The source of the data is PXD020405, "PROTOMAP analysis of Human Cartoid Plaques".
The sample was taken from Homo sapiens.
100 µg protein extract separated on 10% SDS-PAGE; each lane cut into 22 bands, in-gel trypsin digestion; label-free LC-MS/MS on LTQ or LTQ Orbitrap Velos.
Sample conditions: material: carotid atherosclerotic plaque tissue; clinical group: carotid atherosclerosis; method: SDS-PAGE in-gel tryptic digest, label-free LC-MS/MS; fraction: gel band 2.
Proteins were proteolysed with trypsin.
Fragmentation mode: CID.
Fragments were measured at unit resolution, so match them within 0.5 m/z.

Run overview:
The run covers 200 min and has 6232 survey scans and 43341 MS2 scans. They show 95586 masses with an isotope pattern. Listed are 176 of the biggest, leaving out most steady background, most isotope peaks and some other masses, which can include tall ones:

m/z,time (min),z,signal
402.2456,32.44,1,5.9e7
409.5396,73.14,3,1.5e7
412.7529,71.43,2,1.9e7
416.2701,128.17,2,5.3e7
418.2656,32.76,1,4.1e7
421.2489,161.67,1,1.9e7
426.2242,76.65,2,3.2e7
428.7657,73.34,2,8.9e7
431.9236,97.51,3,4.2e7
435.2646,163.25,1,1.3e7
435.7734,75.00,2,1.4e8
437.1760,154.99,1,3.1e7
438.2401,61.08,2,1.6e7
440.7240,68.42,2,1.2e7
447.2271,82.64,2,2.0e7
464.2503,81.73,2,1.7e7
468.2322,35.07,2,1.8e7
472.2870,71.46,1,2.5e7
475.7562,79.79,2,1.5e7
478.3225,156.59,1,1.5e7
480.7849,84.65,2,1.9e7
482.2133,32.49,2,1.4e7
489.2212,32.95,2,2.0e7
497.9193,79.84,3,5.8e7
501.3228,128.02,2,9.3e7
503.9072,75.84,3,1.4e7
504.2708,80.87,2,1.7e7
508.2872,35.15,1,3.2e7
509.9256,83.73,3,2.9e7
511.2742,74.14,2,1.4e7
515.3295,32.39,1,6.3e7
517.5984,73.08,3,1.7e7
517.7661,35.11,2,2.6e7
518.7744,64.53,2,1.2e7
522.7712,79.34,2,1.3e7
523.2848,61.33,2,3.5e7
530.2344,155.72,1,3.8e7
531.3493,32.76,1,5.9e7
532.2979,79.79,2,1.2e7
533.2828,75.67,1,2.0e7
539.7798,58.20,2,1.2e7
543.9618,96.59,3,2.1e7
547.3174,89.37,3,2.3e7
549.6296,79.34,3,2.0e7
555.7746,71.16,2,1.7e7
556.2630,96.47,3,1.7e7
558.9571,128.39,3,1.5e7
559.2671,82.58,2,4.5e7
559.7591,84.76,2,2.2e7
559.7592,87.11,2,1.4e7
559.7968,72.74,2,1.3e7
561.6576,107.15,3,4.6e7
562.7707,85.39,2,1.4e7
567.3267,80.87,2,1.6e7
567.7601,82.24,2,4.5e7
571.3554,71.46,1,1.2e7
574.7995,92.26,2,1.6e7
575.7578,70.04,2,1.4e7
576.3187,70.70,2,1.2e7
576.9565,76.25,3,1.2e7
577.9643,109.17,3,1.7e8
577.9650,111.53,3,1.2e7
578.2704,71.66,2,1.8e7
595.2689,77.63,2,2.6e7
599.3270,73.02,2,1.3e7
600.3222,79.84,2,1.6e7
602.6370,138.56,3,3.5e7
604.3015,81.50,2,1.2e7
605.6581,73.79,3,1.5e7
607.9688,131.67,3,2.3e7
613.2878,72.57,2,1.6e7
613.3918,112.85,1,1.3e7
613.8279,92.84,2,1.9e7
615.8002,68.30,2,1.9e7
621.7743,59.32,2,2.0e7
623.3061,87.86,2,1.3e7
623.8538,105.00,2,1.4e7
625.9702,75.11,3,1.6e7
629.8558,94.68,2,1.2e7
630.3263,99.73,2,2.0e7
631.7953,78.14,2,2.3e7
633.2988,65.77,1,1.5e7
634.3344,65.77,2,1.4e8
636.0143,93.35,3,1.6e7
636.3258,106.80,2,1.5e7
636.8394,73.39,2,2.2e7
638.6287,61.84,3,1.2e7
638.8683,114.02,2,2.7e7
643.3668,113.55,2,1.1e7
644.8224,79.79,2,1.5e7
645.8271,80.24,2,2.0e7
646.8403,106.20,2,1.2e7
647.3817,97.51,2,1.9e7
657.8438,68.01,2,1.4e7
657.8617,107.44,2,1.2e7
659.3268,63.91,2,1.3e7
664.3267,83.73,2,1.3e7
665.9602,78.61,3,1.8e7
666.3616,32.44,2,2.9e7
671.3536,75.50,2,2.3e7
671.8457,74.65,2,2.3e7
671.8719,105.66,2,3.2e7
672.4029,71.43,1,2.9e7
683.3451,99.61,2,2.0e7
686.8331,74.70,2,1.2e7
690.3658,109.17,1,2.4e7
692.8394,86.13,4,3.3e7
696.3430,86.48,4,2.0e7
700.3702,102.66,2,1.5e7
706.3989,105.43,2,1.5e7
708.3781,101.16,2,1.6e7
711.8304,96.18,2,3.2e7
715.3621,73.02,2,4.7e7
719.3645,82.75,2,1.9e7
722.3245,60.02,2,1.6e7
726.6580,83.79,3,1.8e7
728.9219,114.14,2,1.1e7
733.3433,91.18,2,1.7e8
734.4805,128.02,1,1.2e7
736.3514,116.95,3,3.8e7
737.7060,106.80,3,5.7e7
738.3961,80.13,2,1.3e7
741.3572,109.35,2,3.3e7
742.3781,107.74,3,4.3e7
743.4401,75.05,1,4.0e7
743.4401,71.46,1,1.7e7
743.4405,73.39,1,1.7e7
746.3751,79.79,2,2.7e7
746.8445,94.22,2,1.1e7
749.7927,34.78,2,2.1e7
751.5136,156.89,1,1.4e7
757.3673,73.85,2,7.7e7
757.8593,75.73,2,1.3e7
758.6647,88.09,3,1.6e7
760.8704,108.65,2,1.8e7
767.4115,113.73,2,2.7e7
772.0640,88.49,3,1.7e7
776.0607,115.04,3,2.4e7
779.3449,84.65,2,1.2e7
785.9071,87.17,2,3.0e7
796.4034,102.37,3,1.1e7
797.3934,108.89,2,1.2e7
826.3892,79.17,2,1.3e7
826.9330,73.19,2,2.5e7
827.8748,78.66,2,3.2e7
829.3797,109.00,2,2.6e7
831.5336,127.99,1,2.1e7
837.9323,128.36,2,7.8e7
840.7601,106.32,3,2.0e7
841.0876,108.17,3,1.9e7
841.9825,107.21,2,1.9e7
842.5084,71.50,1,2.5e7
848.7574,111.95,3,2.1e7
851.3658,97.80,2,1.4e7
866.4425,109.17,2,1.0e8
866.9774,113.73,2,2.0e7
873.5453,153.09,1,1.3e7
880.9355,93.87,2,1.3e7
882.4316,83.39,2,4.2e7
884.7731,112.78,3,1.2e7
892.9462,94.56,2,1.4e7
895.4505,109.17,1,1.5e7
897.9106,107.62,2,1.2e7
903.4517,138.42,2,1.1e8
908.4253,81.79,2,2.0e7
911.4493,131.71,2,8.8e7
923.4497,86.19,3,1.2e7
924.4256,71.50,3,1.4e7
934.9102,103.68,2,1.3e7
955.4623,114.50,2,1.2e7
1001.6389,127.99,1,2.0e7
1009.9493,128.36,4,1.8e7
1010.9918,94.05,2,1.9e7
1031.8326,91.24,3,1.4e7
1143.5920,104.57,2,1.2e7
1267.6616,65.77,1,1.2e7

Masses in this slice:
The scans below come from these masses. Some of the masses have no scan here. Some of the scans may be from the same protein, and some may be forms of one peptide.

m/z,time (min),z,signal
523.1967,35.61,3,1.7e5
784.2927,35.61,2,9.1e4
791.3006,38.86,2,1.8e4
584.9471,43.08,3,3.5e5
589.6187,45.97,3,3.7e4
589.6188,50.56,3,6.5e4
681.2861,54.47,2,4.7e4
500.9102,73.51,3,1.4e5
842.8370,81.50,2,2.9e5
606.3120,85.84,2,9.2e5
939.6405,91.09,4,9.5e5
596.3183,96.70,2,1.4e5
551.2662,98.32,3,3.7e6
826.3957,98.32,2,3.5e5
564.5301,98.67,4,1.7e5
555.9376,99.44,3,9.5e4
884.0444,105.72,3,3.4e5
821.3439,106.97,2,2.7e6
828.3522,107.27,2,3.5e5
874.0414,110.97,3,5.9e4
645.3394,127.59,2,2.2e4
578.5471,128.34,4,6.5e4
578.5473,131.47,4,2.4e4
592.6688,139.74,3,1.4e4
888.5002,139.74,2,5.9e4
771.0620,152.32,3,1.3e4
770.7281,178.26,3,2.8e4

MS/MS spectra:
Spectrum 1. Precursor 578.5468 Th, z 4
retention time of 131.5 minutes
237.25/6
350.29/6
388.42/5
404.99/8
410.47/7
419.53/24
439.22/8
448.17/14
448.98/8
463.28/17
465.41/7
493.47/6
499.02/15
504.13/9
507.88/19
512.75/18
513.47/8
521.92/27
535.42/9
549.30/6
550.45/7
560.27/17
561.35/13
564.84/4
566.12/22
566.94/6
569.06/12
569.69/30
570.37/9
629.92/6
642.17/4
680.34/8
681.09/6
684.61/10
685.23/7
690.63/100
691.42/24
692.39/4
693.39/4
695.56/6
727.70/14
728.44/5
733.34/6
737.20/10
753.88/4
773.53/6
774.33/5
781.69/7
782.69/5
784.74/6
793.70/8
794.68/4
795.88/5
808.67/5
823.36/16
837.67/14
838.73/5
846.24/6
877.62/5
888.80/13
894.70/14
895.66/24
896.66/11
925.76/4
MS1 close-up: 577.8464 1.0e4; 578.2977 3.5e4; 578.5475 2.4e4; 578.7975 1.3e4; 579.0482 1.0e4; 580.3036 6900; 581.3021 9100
Peptide call: LQGAHLTSILSHEEQMFVNR picked at isotope +1, likely, 80%
Protein: Versican core protein (VCAN, P13611), if the peptide is right
Explained peaks: 388.42 [y(3)], 535.42 [y(4)], 695.56 [y(11)++], 690.63 [y(18)+++], 823.36 [b(15)++], 888.80 [b(16)++]

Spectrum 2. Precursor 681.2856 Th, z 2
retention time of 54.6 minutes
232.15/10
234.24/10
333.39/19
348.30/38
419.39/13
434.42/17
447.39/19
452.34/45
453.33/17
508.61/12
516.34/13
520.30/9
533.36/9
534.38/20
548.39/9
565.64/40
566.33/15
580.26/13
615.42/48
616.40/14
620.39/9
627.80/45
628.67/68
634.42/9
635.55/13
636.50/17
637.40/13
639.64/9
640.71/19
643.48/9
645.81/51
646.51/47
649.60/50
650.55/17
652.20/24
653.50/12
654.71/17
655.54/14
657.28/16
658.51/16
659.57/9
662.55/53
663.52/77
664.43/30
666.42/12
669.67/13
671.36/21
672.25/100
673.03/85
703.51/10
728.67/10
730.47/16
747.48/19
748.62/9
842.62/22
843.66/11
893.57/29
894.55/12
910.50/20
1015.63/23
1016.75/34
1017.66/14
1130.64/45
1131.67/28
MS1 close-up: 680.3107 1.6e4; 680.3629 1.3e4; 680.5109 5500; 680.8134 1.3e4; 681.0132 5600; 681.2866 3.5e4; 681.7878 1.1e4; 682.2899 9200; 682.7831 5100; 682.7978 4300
Peptide call: AC[Carbamidomethyl]NC[Propionamide]NLYGTM[Oxidation]K, very likely, 90%
Protein: Laminin subunit gamma-1 (LAMC1, P11047)
Explained peaks: 452.34 [y(4)], 615.42 [y(5)], 842.62 [y(7)], 1016.75 [y(8)], 1130.64 [y(9)], 645.81 [y(10)++], 232.15 [b(2)], 520.30 [b(4)], 634.42 [b(5)], 747.48 [b(6)], 910.50 [b(7)], 730.47 [b(6)-NH3], 672.25 [parent-H2O++], 453.33 [y(4) 13C], 616.40 [y(5) 13C], 748.62 [b(6) 13C], 843.66 [y(7) 13C], 1017.66 [y(8) 13C], 1131.67 [y(9) 13C]

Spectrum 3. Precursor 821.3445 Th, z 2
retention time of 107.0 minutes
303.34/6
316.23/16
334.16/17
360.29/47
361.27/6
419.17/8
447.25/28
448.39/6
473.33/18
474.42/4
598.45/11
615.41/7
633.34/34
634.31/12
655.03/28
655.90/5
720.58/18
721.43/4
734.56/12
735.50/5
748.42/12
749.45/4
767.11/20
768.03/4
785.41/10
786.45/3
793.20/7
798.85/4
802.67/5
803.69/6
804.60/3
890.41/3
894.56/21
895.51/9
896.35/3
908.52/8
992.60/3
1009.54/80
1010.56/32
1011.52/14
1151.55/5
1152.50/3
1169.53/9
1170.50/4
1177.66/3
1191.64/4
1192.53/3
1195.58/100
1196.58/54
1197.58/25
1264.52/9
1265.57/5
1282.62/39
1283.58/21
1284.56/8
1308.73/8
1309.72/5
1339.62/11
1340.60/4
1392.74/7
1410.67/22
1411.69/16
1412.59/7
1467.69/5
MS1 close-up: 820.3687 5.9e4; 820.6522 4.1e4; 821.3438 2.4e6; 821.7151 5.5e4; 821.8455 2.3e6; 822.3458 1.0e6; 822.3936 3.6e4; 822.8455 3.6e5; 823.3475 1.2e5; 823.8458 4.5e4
Peptide call: DSMIWDC[Carbamidomethyl]TC[Carbamidomethyl]IGAGR, near certain, 99%
Protein: Fibronectin (FN1, P02751)
Explained peaks: 303.34 [y(3)], 360.29 [y(4)], 473.33 [y(5)], 734.56 [y(7)], 894.56 [y(8)], 1009.54 [y(9)], 1195.58 [y(10)], 598.45 [y(10)++], 1308.73 [y(11)], 655.03 [y(11)++], 720.58 [y(12)++], 334.16 [b(3)], 447.25 [b(4)], 748.42 [b(6)], 908.52 [b(7)], 1169.53 [b(9)], 1282.62 [b(10)], 1339.62 [b(11)], 1410.67 [b(12)], 1467.69 [b(13)], 1177.66 [y(10)-H2O], 316.23 [b(3)-H2O], 890.41 [b(7)-H2O], 1151.55 [b(9)-H2O], 1264.52 [b(10)-H2O], 1392.74 [b(12)-H2O], 633.34 [b(5) or y(6)], 361.27 [y(4) 13C], 448.39 [b(4) 13C], 474.42 [y(5) 13C], 735.50 [y(7) 13C], 749.45 [b(6) 13C], 895.51 [y(8) 13C], 1010.56 [y(9) 13C], 1170.50 [b(9) 13C], 1196.58 [y(10) 13C], 1265.57 [b(10)-H2O 13C], 1283.58 [b(10) 13C], 1309.72 [y(11) 13C], 1340.60 [b(11) 13C], 1411.69 [b(12) 13C]

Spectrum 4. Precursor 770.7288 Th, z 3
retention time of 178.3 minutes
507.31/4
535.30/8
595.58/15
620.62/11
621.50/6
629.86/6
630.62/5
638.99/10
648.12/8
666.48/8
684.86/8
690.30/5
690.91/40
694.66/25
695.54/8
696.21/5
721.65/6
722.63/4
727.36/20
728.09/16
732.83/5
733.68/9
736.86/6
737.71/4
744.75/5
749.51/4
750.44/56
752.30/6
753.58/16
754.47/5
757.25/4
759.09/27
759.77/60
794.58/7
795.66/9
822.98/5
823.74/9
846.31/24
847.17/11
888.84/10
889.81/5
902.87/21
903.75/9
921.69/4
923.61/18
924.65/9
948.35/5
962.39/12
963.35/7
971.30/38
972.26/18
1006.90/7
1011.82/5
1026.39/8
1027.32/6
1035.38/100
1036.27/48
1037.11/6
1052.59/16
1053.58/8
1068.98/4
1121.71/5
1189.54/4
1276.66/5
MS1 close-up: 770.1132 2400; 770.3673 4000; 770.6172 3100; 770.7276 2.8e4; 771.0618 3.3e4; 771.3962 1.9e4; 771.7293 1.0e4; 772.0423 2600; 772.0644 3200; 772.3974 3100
Peptide call: LQGAHLTSILSHEEQMFVNR, near certain, 99%
Protein: Versican core protein (VCAN, P13611)
Explained peaks: 535.30 [y(4)], 666.48 [y(5)], 794.58 [y(6)], 923.61 [y(7)], 1052.59 [y(8)], 1189.54 [y(9)], 595.58 [y(9)++], 1276.66 [y(10)], 638.99 [y(10)++], 752.30 [y(12)++], 795.66 [y(13)++], 846.31 [y(14)++], 902.87 [y(15)++], 971.30 [y(16)++], 1035.38 [y(18)++], 507.31 [b(5)], 620.62 [b(6)], 721.65 [b(7)], 921.69 [b(9)], 1121.71 [b(11)], 694.66 [b(13)++], 759.09 [b(14)++], 888.84 [b(16)++], 1011.82 [b(18)++], 962.39 [b(17)++ or y(16)-H2O++], 924.65 [y(7) 13C], 1053.58 [y(8) 13C]

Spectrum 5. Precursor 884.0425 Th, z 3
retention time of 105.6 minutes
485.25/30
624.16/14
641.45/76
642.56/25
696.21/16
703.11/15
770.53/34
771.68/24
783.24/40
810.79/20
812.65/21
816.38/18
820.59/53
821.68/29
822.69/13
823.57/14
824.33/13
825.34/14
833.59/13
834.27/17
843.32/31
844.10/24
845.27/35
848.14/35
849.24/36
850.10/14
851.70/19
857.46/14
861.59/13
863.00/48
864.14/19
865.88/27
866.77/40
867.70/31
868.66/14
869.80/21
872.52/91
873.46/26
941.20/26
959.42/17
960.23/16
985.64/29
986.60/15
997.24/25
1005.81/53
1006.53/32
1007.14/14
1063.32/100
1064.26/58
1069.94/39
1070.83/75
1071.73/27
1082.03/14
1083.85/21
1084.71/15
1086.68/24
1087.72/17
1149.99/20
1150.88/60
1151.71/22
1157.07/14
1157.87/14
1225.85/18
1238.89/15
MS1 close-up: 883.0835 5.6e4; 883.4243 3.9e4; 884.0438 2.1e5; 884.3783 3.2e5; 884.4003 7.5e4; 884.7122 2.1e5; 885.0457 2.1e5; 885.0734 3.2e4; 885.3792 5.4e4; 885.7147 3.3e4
Peptide call: FGFC[Carbamidomethyl]PMAAHEEIC[Propionamide]TTNEGVM[Oxidation]YR, likely, 65%
Protein: Fibronectin (FN1, P02751), if the peptide is right
Explained peaks: 485.25 [y(3)], 641.45 [y(5)], 770.53 [y(6)], 985.64 [y(8)], 1086.68 [y(9)], 1069.94 [y(18)++], 1149.99 [y(19)++], 696.21 [b(12)++], 783.24 [b(13)++], 833.59 [b(14)++], 941.20 [b(16)++], 1005.81 [b(17)++], 1083.85 [b(19)++], 1157.07 [b(20)++], 1238.89 [b(21)++], 816.38 [y(13)++ or y(20)+++], 642.56 [y(5) 13C], 986.60 [y(8) 13C], 1087.72 [y(9) 13C]

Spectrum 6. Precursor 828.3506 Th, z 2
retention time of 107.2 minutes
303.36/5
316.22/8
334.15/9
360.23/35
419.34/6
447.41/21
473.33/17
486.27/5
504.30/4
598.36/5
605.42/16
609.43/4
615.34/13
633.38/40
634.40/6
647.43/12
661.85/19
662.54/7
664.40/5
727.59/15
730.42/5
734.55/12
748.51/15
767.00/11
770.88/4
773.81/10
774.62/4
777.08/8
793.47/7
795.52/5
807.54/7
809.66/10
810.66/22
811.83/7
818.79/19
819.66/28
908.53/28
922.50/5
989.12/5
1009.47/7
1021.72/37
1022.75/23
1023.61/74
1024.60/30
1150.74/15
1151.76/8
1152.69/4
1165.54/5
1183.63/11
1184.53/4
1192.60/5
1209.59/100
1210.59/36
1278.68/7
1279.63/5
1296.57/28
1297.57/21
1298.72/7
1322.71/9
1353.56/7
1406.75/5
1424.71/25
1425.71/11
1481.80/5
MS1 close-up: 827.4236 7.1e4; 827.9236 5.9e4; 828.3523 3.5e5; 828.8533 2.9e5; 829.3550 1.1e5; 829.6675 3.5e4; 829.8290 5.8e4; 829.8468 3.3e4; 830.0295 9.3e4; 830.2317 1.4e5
Against scan 3, this peptide measures about 14.01 Da heavier. The peaks in common include scan 3's b(3), b(4), b(6), y(3), y(4), y(5) and y(7). Shifted by that mass: that scan's b(7) to 922.50, b(9) to 1183.63, b(10) to 1296.57, b(11) to 1353.56, b(12) to 1424.71.
Peptide call: DSMIWDC[Propionamide]TC[Carbamidomethyl]IGAGR, very likely, 90%
Protein: Fibronectin (FN1, P02751)
Explained peaks: 303.36 [y(3)], 360.23 [y(4)], 473.33 [y(5)], 734.55 [y(7)], 908.53 [y(8)], 1023.61 [y(9)], 1209.59 [y(10)], 1322.71 [y(11)], 661.85 [y(11)++], 727.59 [y(12)++], 770.88 [y(13)++], 334.15 [b(3)], 447.41 [b(4)], 748.51 [b(6)], 922.50 [b(7)], 1183.63 [b(9)], 1296.57 [b(10)], 1353.56 [b(11)], 1424.71 [b(12)], 1481.80 [b(13)], 1192.60 [y(10)-NH3], 316.22 [b(3)-H2O], 730.42 [b(6)-H2O], 1165.54 [b(9)-H2O], 1278.68 [b(10)-H2O], 1406.75 [b(12)-H2O], 419.34 [a(4)], 605.42 [a(5) or y(10)++], 615.34 [b(5)-H2O or y(6)-H2O], 633.38 [y(6) or b(5)], 819.66 [parent-H2O++], 1024.60 [y(9) 13C], 1184.53 [b(9) 13C], 1210.59 [y(10) 13C], 1279.63 [b(10)-H2O 13C], 1297.57 [b(10) 13C], 1425.71 [b(12) 13C]

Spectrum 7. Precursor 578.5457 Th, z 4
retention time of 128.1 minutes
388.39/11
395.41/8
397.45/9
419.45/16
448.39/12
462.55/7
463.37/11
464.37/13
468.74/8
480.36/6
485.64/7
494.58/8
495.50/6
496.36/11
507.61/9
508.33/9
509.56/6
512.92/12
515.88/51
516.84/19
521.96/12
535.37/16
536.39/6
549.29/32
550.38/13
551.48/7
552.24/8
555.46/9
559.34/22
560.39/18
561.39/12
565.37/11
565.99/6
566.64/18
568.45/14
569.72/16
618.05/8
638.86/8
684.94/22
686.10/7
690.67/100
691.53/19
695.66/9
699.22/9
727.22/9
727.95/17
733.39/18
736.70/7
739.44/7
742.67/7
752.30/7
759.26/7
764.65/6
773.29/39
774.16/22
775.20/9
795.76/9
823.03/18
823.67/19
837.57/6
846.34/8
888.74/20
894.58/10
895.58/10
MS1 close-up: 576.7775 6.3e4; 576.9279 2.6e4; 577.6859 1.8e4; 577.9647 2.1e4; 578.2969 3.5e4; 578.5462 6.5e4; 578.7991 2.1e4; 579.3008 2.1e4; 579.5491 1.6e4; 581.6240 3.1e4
Peptide call: LQGAHLTSILSHEEQMFVNR picked at isotope +1, toss-up, 45% / LQ[Deamidated]GAHLTSILSHEEQMFVNR, long shot, 15% / LQGAHLTSILSHEEQ[Deamidated]MFVNR, long shot, 15% / LQGAHLTSILSHEEQMFVN[Deamidated]R, long shot, 5%
Protein: Versican core protein (VCAN, P13611), if the peptide is right
Explained peaks (first sequence): 388.39 [y(3)], 535.37 [y(4)], 638.86 [y(10)++], 695.66 [y(11)++], 690.67 [y(18)+++], 823.03 [b(15)++], 549.29 [b(15)+++], 888.74 [b(16)++], 536.39 [y(4) 13C]

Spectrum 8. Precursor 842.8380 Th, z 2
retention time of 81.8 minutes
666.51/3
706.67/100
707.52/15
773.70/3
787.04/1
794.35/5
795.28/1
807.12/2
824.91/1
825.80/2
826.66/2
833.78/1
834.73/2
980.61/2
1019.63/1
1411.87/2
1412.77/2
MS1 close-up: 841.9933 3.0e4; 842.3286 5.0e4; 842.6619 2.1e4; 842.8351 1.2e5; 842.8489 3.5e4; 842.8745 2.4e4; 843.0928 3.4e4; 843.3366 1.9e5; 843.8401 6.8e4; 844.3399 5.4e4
Peptide call: SWPGC[Propionamide]QEC[Carbamidomethyl]PAC[Carbamidomethyl]YR, long shot, 35%
Protein: Laminin subunit gamma-1 (LAMC1, P11047), if the peptide is right
Explained peaks: 666.51 [y(5)], 706.67 [y(11)++], 1019.63 [b(8)]

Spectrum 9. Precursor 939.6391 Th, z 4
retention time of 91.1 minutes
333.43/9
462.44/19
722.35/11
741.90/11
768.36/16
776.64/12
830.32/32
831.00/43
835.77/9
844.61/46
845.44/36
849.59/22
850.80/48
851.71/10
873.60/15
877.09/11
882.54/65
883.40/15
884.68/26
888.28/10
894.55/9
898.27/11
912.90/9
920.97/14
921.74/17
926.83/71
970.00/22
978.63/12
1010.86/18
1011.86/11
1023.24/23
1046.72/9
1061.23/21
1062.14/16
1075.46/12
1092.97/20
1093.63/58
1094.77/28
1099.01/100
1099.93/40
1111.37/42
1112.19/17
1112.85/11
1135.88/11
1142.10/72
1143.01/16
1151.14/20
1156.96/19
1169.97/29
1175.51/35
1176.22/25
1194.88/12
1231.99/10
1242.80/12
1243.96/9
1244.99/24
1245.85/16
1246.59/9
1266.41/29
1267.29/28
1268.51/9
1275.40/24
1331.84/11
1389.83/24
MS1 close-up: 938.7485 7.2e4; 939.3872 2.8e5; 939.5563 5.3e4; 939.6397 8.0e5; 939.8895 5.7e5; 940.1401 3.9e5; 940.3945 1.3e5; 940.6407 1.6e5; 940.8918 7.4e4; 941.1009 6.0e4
Peptide call: C[Carbamidomethyl]Q[Deamidated]PGFHSLTEAGC[Carbamidomethyl]RPC[Carbamidomethyl]SC[Carbamidomethyl]DPSGSIDEC[Carbamidomethyl]NIETGR, long shot, 25% / C[Carbamidomethyl]QPGFHSLTEAGC[Carbamidomethyl]R[Deamidated]PC[Carbamidomethyl]SC[Carbamidomethyl]DPSGSIDEC[Carbamidomethyl]NIETGR, long shot, 10%
The site of the modification is ambiguous.
Protein: Laminin subunit gamma-1 (LAMC1, P11047), if the peptide is right
Explained peaks (first sequence): 333.43 [y(3)], 462.44 [y(4)], 849.59 [y(7)], 978.63 [y(8)], 1093.63 [y(9)], 1111.37 [b(19)++], 1231.99 [b(22)++], 1389.83 [b(25)++], 926.83 [b(25)+++], 970.00 [b(26)+++], 1023.24 [b(27)+++], 1099.01 [b(29)+++], 1142.10 [b(30)+++], 1175.51 [b(31)+++], 1075.46 [y(9)-H2O], 1151.14 [b(20)-H2O++], 850.80 [b(23)+++ or b(15)++], 1094.77 [y(9) 13C]

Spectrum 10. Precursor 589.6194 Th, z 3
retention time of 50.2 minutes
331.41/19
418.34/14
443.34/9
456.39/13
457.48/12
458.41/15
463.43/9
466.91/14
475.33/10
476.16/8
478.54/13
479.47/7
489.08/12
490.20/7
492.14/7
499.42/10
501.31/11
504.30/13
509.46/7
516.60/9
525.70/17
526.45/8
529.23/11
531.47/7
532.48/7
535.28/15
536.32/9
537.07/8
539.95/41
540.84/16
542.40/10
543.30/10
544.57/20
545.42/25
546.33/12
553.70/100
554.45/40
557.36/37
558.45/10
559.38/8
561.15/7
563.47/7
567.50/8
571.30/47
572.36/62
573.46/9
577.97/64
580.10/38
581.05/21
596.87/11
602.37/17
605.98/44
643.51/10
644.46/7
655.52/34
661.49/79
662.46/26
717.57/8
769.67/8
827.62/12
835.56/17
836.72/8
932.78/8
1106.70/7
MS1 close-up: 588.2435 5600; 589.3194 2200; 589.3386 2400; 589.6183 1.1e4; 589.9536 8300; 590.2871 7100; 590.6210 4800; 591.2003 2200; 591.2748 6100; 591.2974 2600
Peptide call: TKEVVC[Carbamidomethyl]TNC[Propionamide]PTGTTGK, very likely, 90%
Protein: Laminin subunit gamma-1 (LAMC1, P11047)
Explained peaks: 463.43 [y(5)], 661.49 [y(7)], 835.56 [y(8)], 418.34 [y(8)++], 475.33 [y(9)++], 605.98 [y(11)++], 655.52 [y(12)++], 769.67 [y(14)++], 458.41 [b(4)], 557.36 [b(5)], 717.57 [b(6)], 1106.70 [b(9)], 553.70 [b(9)++], 602.37 [b(10)++], 643.51 [y(7)-H2O], 331.41 [a(3) or y(7)++], 558.45 [b(5) 13C], 662.46 [y(7) 13C], 836.72 [y(8) 13C]

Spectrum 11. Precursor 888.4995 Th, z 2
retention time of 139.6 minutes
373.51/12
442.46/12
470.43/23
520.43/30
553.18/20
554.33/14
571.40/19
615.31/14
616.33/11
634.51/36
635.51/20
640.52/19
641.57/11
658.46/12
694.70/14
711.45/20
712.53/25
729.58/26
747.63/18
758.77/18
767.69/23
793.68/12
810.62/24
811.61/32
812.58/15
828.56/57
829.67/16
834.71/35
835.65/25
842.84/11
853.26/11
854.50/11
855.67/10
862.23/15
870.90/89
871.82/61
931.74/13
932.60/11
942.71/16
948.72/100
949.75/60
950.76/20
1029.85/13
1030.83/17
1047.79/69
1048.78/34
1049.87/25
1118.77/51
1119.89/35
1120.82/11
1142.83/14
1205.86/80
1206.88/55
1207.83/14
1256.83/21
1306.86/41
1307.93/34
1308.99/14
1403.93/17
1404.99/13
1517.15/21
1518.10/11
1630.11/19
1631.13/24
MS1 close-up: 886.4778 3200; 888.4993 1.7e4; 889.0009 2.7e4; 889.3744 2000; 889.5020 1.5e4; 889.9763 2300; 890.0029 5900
Peptide call: IENLTSAVNSLNFIIK, near certain, 99%
Protein: Multimerin-1 (MMRN1, Q13201)
Explained peaks: 373.51 [y(3)], 520.43 [y(4)], 634.51 [y(5)], 747.63 [y(6)], 834.71 [y(7)], 948.72 [y(8)], 1047.79 [y(9)], 1118.77 [y(10)], 1205.86 [y(11)], 1306.86 [y(12)], 767.69 [y(14)++], 470.43 [b(4)], 571.40 [b(5)], 658.46 [b(6)], 729.58 [b(7)], 828.56 [b(8)], 942.71 [b(9)], 1142.83 [b(11)], 1256.83 [b(12)], 1403.93 [b(13)], 1630.11 [b(15)], 758.77 [y(14)-H2O++], 640.52 [b(6)-H2O], 711.45 [b(7)-H2O], 712.53 [b(7)-NH3], 810.62 [b(8)-H2O], 811.61 [b(8)-NH3], 442.46 [a(4)], 1029.85 [y(9)-H2O or b(10)], 812.58 [b(8)-NH3 13C], 829.67 [b(8) 13C], 949.75 [y(8) 13C], 1048.78 [y(9) 13C], 1119.89 [y(10) 13C], 1206.88 [y(11) 13C], 1307.93 [y(12) 13C], 1404.99 [b(13) 13C]

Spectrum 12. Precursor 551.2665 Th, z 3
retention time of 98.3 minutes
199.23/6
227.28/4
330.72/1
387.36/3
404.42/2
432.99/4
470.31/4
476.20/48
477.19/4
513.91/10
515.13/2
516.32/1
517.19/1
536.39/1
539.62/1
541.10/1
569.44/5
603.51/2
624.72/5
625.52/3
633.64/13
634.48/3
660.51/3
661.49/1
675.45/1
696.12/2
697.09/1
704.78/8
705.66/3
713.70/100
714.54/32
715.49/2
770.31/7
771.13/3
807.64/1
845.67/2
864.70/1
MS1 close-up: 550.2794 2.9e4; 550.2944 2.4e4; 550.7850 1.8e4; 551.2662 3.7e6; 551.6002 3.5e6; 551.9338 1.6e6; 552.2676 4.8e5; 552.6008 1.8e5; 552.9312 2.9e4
Peptide call: LLC[Carbamidomethyl]QC[Carbamidomethyl]LGFGSGHFR, near certain, 99%
Protein: Fibronectin (FN1, P02751)
Explained peaks: 660.51 [y(6)], 404.42 [y(7)++], 432.99 [y(8)++], 633.64 [y(11)++], 713.70 [y(12)++], 476.20 [y(12)+++], 513.91 [y(13)+++], 227.28 [b(2)], 387.36 [b(3)], 199.23 [a(2)], 661.49 [y(6) 13C]

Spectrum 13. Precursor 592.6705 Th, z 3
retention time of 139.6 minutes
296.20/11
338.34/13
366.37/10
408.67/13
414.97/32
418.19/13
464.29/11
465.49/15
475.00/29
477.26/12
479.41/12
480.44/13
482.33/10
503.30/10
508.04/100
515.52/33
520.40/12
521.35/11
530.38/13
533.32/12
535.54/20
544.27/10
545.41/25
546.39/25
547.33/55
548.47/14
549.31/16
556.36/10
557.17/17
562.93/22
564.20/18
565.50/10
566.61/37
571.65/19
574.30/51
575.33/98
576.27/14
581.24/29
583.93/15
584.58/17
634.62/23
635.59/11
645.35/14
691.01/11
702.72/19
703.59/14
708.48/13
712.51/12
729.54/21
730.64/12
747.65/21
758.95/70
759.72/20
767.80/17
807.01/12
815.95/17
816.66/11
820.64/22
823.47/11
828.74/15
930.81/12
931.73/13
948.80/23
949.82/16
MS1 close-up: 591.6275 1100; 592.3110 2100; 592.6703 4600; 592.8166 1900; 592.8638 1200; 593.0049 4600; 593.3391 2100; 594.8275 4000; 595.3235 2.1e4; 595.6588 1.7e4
The same neutral mass as scan 11, in a different charge state and at about the same time. Shared peaks include that scan's b(7), y(5), y(6), y(8) and y(14)++.
Peptide call: IENLTSAVNSLNFIIK, near certain, 99%
Protein: Multimerin-1 (MMRN1, Q13201)
Explained peaks: 634.62 [y(5)], 747.65 [y(6)], 948.80 [y(8)], 475.00 [y(8)++], 767.80 [y(14)++], 729.54 [b(7)], 414.97 [b(8)++], 515.52 [b(10)++], 702.72 [b(13)++], 758.95 [b(14)++], 816.66 [y(7)-H2O], 712.51 [b(7)-NH3], 635.59 [y(5) 13C], 949.82 [y(8) 13C]

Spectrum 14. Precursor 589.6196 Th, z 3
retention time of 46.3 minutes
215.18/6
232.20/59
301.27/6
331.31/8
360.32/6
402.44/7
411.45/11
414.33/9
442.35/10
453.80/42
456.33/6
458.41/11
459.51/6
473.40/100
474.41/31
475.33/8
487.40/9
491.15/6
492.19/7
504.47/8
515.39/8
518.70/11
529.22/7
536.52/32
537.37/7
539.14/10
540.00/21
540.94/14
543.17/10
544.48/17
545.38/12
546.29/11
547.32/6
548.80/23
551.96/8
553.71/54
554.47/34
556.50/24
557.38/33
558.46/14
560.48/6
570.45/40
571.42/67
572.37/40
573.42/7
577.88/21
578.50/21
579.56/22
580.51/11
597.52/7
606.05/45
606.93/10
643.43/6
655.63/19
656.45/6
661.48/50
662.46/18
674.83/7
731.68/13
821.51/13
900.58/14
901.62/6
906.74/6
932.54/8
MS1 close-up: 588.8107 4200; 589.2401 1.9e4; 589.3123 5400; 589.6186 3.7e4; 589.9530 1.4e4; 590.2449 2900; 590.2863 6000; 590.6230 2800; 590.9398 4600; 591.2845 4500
Peptide call: TKEVVC[Propionamide]TNC[Carbamidomethyl]PTGTTGK, long shot, 35%
Protein: Laminin subunit gamma-1 (LAMC1, P11047), if the peptide is right
Explained peaks: 232.20 [y(5)++], 661.48 [y(7)], 821.51 [y(8)], 411.45 [y(8)++], 518.70 [y(10)++], 606.05 [y(11)++], 655.63 [y(12)++], 458.41 [b(4)], 557.38 [b(5)], 553.71 [b(9)++], 643.43 [y(7)-H2O], 331.31 [y(7)++ or a(3)], 558.46 [b(5) 13C], 662.46 [y(7) 13C]

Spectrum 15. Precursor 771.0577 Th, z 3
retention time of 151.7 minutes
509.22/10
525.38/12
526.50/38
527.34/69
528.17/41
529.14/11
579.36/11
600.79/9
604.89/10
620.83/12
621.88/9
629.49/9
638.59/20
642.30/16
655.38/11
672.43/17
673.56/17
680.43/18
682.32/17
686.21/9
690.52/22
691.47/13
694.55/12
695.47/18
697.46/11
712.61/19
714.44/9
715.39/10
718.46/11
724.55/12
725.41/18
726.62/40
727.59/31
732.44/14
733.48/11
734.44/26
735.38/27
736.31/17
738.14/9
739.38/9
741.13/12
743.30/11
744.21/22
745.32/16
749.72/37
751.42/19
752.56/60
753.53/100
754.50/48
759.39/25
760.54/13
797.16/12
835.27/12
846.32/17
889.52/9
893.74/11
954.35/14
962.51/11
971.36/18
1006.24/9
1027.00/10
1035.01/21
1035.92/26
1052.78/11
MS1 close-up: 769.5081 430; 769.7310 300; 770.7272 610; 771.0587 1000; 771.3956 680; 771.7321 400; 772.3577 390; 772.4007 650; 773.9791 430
Peptide call: LQ[Deamidated]GAHLTSILSHEEQMFVNR, likely, 80%
Protein: Versican core protein (VCAN, P13611), if the peptide is right
Explained peaks: 1035.01 [y(18)++], 759.39 [b(14)++]

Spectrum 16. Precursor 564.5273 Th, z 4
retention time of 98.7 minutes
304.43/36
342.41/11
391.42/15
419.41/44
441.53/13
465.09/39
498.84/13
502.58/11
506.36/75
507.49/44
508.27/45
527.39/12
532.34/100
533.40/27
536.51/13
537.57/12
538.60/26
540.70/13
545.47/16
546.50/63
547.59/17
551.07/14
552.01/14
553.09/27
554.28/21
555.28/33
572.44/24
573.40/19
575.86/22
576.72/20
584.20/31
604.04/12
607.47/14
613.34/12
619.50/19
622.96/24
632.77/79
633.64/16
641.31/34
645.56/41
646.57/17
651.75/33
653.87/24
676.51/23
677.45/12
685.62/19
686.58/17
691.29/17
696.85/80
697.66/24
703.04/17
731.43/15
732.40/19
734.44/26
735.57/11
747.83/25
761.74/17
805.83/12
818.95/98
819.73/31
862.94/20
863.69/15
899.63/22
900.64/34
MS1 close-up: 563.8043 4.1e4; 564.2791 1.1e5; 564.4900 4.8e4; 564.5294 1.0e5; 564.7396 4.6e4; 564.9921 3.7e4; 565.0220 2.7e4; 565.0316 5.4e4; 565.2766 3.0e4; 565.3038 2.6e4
Peptide call: IRELEGHISDLQ[Deamidated]EDLDSER, likely, 80%
Protein: Myosin-11 (MYH11, P35749), if the peptide is right
Explained peaks: 304.43 [y(2)], 391.42 [y(3)], 506.36 [y(4)], 619.50 [y(5)], 734.44 [y(6)], 641.31 [b(5)], 575.86 [b(10)++], 632.77 [b(11)++], 696.85 [b(12)++], 465.09 [b(12)+++], 761.74 [b(13)++], 508.27 [b(13)+++], 818.95 [b(14)++], 546.50 [b(14)+++], 584.20 [b(15)+++], 651.75 [b(17)+++], 735.57 [y(6) 13C]

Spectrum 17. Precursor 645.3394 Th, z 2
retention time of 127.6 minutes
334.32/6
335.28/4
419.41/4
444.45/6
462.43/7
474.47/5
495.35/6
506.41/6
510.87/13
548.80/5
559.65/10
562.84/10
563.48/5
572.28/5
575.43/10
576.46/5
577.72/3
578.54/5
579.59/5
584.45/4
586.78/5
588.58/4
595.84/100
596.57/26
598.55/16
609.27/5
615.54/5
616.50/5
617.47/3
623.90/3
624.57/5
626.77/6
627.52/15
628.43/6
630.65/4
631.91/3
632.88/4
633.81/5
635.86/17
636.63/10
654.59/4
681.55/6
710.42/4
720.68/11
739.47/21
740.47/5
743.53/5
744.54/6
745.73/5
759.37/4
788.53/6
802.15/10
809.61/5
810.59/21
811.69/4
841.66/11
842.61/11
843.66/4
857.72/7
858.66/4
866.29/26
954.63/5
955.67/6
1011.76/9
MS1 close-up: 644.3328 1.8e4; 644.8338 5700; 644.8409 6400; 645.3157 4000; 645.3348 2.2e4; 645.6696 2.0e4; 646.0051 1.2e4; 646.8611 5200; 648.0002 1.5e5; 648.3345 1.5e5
Peptide call: FIWHPFSIDK, very likely, 90%
Protein: Ferroxidase HEPHL1 (HEPHL1, Q6MZM0)
Explained peaks: 462.43 [y(4)], 609.27 [y(5)], 562.84 [y(9)-H2O++], 810.59 [b(6)-H2O], 811.69 [b(6)-H2O 13C]

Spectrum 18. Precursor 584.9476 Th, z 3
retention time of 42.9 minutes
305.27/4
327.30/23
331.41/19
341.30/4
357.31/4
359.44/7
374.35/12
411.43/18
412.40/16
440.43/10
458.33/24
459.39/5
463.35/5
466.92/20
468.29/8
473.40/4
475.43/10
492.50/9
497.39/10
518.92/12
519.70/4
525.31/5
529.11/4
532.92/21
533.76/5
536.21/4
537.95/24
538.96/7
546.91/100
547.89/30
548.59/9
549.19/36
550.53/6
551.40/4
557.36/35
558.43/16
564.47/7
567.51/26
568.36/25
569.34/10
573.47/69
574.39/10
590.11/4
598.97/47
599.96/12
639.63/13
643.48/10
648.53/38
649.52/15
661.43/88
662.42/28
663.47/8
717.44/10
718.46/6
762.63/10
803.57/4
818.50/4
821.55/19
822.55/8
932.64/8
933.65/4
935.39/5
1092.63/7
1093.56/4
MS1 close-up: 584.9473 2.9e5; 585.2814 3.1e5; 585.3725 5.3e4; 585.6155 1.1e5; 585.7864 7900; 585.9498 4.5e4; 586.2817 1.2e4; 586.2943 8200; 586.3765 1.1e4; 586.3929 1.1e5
Compared with scan 10, the neutral mass is about 14.02 Da lighter. Shared peaks include scan 10's b(4), b(5), b(6), y(5) and y(7). Shifted by that mass, divided by the ion's charge: that scan's b(9) to 1092.63, b(9)++ to 546.91, y(8) to 821.55, y(8)++ to 411.43, y(9)++ to 468.29.
Peptide call: TKEVVC[Carbamidomethyl]TNC[Carbamidomethyl]PTGTTGK, near certain, 99%
Protein: Laminin subunit gamma-1 (LAMC1, P11047)
Explained peaks: 305.27 [y(3)], 463.35 [y(5)], 564.47 [y(6)], 661.43 [y(7)], 821.55 [y(8)], 411.43 [y(8)++], 935.39 [y(9)], 468.29 [y(9)++], 518.92 [y(10)++], 598.97 [y(11)++], 648.53 [y(12)++], 762.63 [y(14)++], 458.33 [b(4)], 557.36 [b(5)], 717.44 [b(6)], 818.50 [b(7)], 932.64 [b(8)], 466.92 [b(8)++], 1092.63 [b(9)], 546.91 [b(9)++], 643.48 [y(7)-H2O], 341.30 [b(3)-H2O], 537.95 [b(9)-H2O++], 331.41 [y(7)++ or a(3)], 459.39 [b(4) 13C], 558.43 [b(5) 13C], 662.42 [y(7) 13C], 718.46 [b(6) 13C], 822.55 [y(8) 13C], 933.65 [b(8) 13C], 1093.56 [b(9) 13C]

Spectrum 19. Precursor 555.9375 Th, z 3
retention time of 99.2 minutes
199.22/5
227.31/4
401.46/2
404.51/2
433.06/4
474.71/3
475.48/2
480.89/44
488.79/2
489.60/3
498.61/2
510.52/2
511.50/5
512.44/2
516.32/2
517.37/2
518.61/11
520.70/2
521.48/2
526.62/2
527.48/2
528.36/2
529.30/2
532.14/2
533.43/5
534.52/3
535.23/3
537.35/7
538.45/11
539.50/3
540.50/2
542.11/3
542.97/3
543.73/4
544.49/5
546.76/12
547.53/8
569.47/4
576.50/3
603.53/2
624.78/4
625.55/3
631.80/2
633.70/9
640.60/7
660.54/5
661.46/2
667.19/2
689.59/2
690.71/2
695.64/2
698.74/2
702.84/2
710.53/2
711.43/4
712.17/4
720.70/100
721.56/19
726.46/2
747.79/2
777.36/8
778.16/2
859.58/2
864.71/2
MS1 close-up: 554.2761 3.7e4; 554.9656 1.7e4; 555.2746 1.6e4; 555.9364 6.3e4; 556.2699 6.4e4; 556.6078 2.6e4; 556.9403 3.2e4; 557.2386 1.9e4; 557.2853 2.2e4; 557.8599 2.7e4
Relative to scan 12, the neutral mass is about 14.01 Da heavier. Shared peaks include that scan's b(2) and y(11)++. Shifted by that mass, divided by the ion's charge: scan 12's y(12)++ to 720.70, y(12)+++ to 480.89, y(13)+++ to 518.61.
Peptide call: LLC[Propionamide]QC[Carbamidomethyl]LGFGSGHFR, very likely, 90%
Protein: Fibronectin (FN1, P02751)
Explained peaks: 516.32 [y(4)], 633.70 [y(11)++], 720.70 [y(12)++], 480.89 [y(12)+++], 518.61 [y(13)+++], 227.31 [b(2)], 529.30 [b(4)], 199.22 [a(2)]

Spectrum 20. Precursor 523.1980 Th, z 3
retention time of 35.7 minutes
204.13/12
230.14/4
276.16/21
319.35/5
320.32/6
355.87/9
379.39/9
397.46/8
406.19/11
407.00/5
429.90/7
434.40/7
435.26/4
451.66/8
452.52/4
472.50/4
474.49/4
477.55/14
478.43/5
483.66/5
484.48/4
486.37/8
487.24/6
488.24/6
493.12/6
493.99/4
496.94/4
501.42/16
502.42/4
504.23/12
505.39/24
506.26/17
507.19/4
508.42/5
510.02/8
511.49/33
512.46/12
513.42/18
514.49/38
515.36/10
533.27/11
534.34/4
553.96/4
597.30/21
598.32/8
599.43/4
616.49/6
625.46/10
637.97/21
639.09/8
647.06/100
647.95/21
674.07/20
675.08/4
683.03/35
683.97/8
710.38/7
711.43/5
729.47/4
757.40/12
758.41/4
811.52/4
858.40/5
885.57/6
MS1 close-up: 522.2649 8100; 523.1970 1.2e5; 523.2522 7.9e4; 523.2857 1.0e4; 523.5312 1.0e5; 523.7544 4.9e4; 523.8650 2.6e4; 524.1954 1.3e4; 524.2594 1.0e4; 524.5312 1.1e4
Peptide call: C[Carbamidomethyl]DPHEATC[Carbamidomethyl]YDDGK, near certain, 99%
Protein: Fibronectin (FN1, P02751)
Explained peaks: 204.13 [y(2)], 319.35 [y(3)], 597.30 [y(5)], 757.40 [y(6)], 379.39 [y(6)++], 858.40 [y(7)], 429.90 [y(7)++], 647.06 [y(11)++], 276.16 [b(2)], 710.38 [b(6)], 355.87 [b(6)++], 811.52 [b(7)], 406.19 [b(7)++], 486.37 [b(8)++], 625.46 [b(10)++], 683.03 [b(11)++], 637.97 [y(11)-H2O++], 397.46 [b(7)-H2O++], 674.07 [b(11)-H2O++], 758.41 [y(6) 13C]

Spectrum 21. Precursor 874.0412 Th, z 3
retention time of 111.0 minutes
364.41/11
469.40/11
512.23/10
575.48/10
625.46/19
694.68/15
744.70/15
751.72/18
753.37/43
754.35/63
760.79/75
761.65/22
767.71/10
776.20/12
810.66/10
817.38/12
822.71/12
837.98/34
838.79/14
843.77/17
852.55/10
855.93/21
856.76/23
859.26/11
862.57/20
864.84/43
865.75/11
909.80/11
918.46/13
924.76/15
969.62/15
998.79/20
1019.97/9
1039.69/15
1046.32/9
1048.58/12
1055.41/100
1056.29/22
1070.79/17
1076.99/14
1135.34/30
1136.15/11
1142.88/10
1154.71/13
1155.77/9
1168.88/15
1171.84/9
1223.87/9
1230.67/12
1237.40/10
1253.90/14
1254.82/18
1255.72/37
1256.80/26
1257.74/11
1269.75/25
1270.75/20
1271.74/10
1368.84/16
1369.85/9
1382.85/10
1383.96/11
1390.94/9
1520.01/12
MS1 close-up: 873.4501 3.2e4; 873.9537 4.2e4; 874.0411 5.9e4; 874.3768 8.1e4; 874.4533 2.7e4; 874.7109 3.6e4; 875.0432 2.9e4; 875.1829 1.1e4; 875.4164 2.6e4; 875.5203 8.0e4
Peptide call: FGFC[Carbamidomethyl]PMAAHEEIC[Carbamidomethyl]TTNEGVMYR, very likely, 90%
Protein: Fibronectin (FN1, P02751)
Explained peaks: 469.40 [y(3)], 625.46 [y(5)], 754.35 [y(6)], 969.62 [y(8)], 1070.79 [y(9)], 1230.67 [y(10)], 1055.41 [y(18)++], 1135.34 [y(19)++], 1237.40 [y(21)++], 512.23 [b(4)], 776.20 [b(13)++], 998.79 [b(17)++], 1223.87 [b(21)++]

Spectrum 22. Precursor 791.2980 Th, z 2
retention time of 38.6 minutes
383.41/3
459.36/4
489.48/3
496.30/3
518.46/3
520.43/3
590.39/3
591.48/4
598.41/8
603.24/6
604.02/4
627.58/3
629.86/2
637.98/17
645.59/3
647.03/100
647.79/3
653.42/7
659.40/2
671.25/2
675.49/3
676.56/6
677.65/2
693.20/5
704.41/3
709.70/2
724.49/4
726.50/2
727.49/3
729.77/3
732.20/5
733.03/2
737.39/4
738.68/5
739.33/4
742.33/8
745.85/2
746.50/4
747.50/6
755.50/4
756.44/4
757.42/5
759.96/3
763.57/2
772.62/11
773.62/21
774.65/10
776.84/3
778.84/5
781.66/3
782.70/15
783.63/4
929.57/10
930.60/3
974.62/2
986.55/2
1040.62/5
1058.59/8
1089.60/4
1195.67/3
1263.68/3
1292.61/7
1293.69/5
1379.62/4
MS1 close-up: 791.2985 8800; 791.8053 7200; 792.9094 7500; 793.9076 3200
Peptide call: unassigned

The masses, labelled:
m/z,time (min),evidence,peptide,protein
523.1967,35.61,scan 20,C[Carbamidomethyl]DPHEATC[Carbamidomethyl]YDDGK,FN1
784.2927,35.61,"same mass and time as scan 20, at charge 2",C[Carbamidomethyl]DPHEATC[Carbamidomethyl]YDDGK,FN1
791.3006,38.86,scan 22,unlabelled,-
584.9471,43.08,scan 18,TKEVVC[Carbamidomethyl]TNC[Carbamidomethyl]PTGTTGK,LAMC1
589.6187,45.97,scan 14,TKEVVC[Propionamide]TNC[Carbamidomethyl]PTGTTGK (only a guess),"LAMC1, if the peptide is right"
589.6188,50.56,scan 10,TKEVVC[Carbamidomethyl]TNC[Propionamide]PTGTTGK,LAMC1
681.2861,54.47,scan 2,AC[Carbamidomethyl]NC[Propionamide]NLYGTM[Oxidation]K,LAMC1
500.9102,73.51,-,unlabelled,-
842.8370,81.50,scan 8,SWPGC[Propionamide]QEC[Carbamidomethyl]PAC[Carbamidomethyl]YR (only a guess),"LAMC1, if the peptide is right"
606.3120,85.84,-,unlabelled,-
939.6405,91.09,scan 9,C[Carbamidomethyl]Q[Deamidated]PGFHSLTEAGC[Carbamidomethyl]RPC[Carbamidomethyl]SC[Carbamidomethyl]DPSGSIDEC[Carbamidomethyl]NIETGR (only a guess),"LAMC1, if the peptide is right"
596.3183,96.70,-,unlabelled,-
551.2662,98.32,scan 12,LLC[Carbamidomethyl]QC[Carbamidomethyl]LGFGSGHFR,FN1
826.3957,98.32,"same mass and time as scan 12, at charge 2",LLC[Carbamidomethyl]QC[Carbamidomethyl]LGFGSGHFR,FN1
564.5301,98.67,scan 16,IRELEGHISDLQ[Deamidated]EDLDSER (uncertain),"MYH11, if the peptide is right"
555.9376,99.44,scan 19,LLC[Propionamide]QC[Carbamidomethyl]LGFGSGHFR,FN1
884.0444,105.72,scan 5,FGFC[Carbamidomethyl]PMAAHEEIC[Propionamide]TTNEGVM[Oxidation]YR (uncertain),"FN1, if the peptide is right"
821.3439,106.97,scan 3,DSMIWDC[Carbamidomethyl]TC[Carbamidomethyl]IGAGR,FN1
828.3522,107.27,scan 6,DSMIWDC[Propionamide]TC[Carbamidomethyl]IGAGR,FN1
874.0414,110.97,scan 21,FGFC[Carbamidomethyl]PMAAHEEIC[Carbamidomethyl]TTNEGVMYR,FN1
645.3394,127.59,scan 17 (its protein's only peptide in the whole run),FIWHPFSIDK,HEPHL1 (rests on one peptide)
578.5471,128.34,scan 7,LQGAHLTSILSHEEQMFVNR picked at isotope +1 (only a guess),"VCAN, if the peptide is right"
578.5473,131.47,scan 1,LQGAHLTSILSHEEQMFVNR picked at isotope +1 (uncertain),"VCAN, if the peptide is right"
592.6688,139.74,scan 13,IENLTSAVNSLNFIIK,MMRN1
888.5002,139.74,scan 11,IENLTSAVNSLNFIIK,MMRN1
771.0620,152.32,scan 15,LQ[Deamidated]GAHLTSILSHEEQMFVNR (uncertain),"VCAN, if the peptide is right"
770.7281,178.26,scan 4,LQGAHLTSILSHEEQMFVNR,VCAN

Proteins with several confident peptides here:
- Scans 2, 10 and 18: 2 peptides of Laminin subunit gamma-1 (LAMC1, P11047). These scans cover residues 787-802 and 883-893 of its 1609 residues. Scans 8, 9 and 14 may belong here too.
- Scans 3, 6, 12, 19, 20 and 21: 4 peptides of Fibronectin (FN1, P02751). These scans cover residues 117-130, 458-479, 2322-2335 and 2379-2391 of its 2477 residues. Scan 5 may belong here too.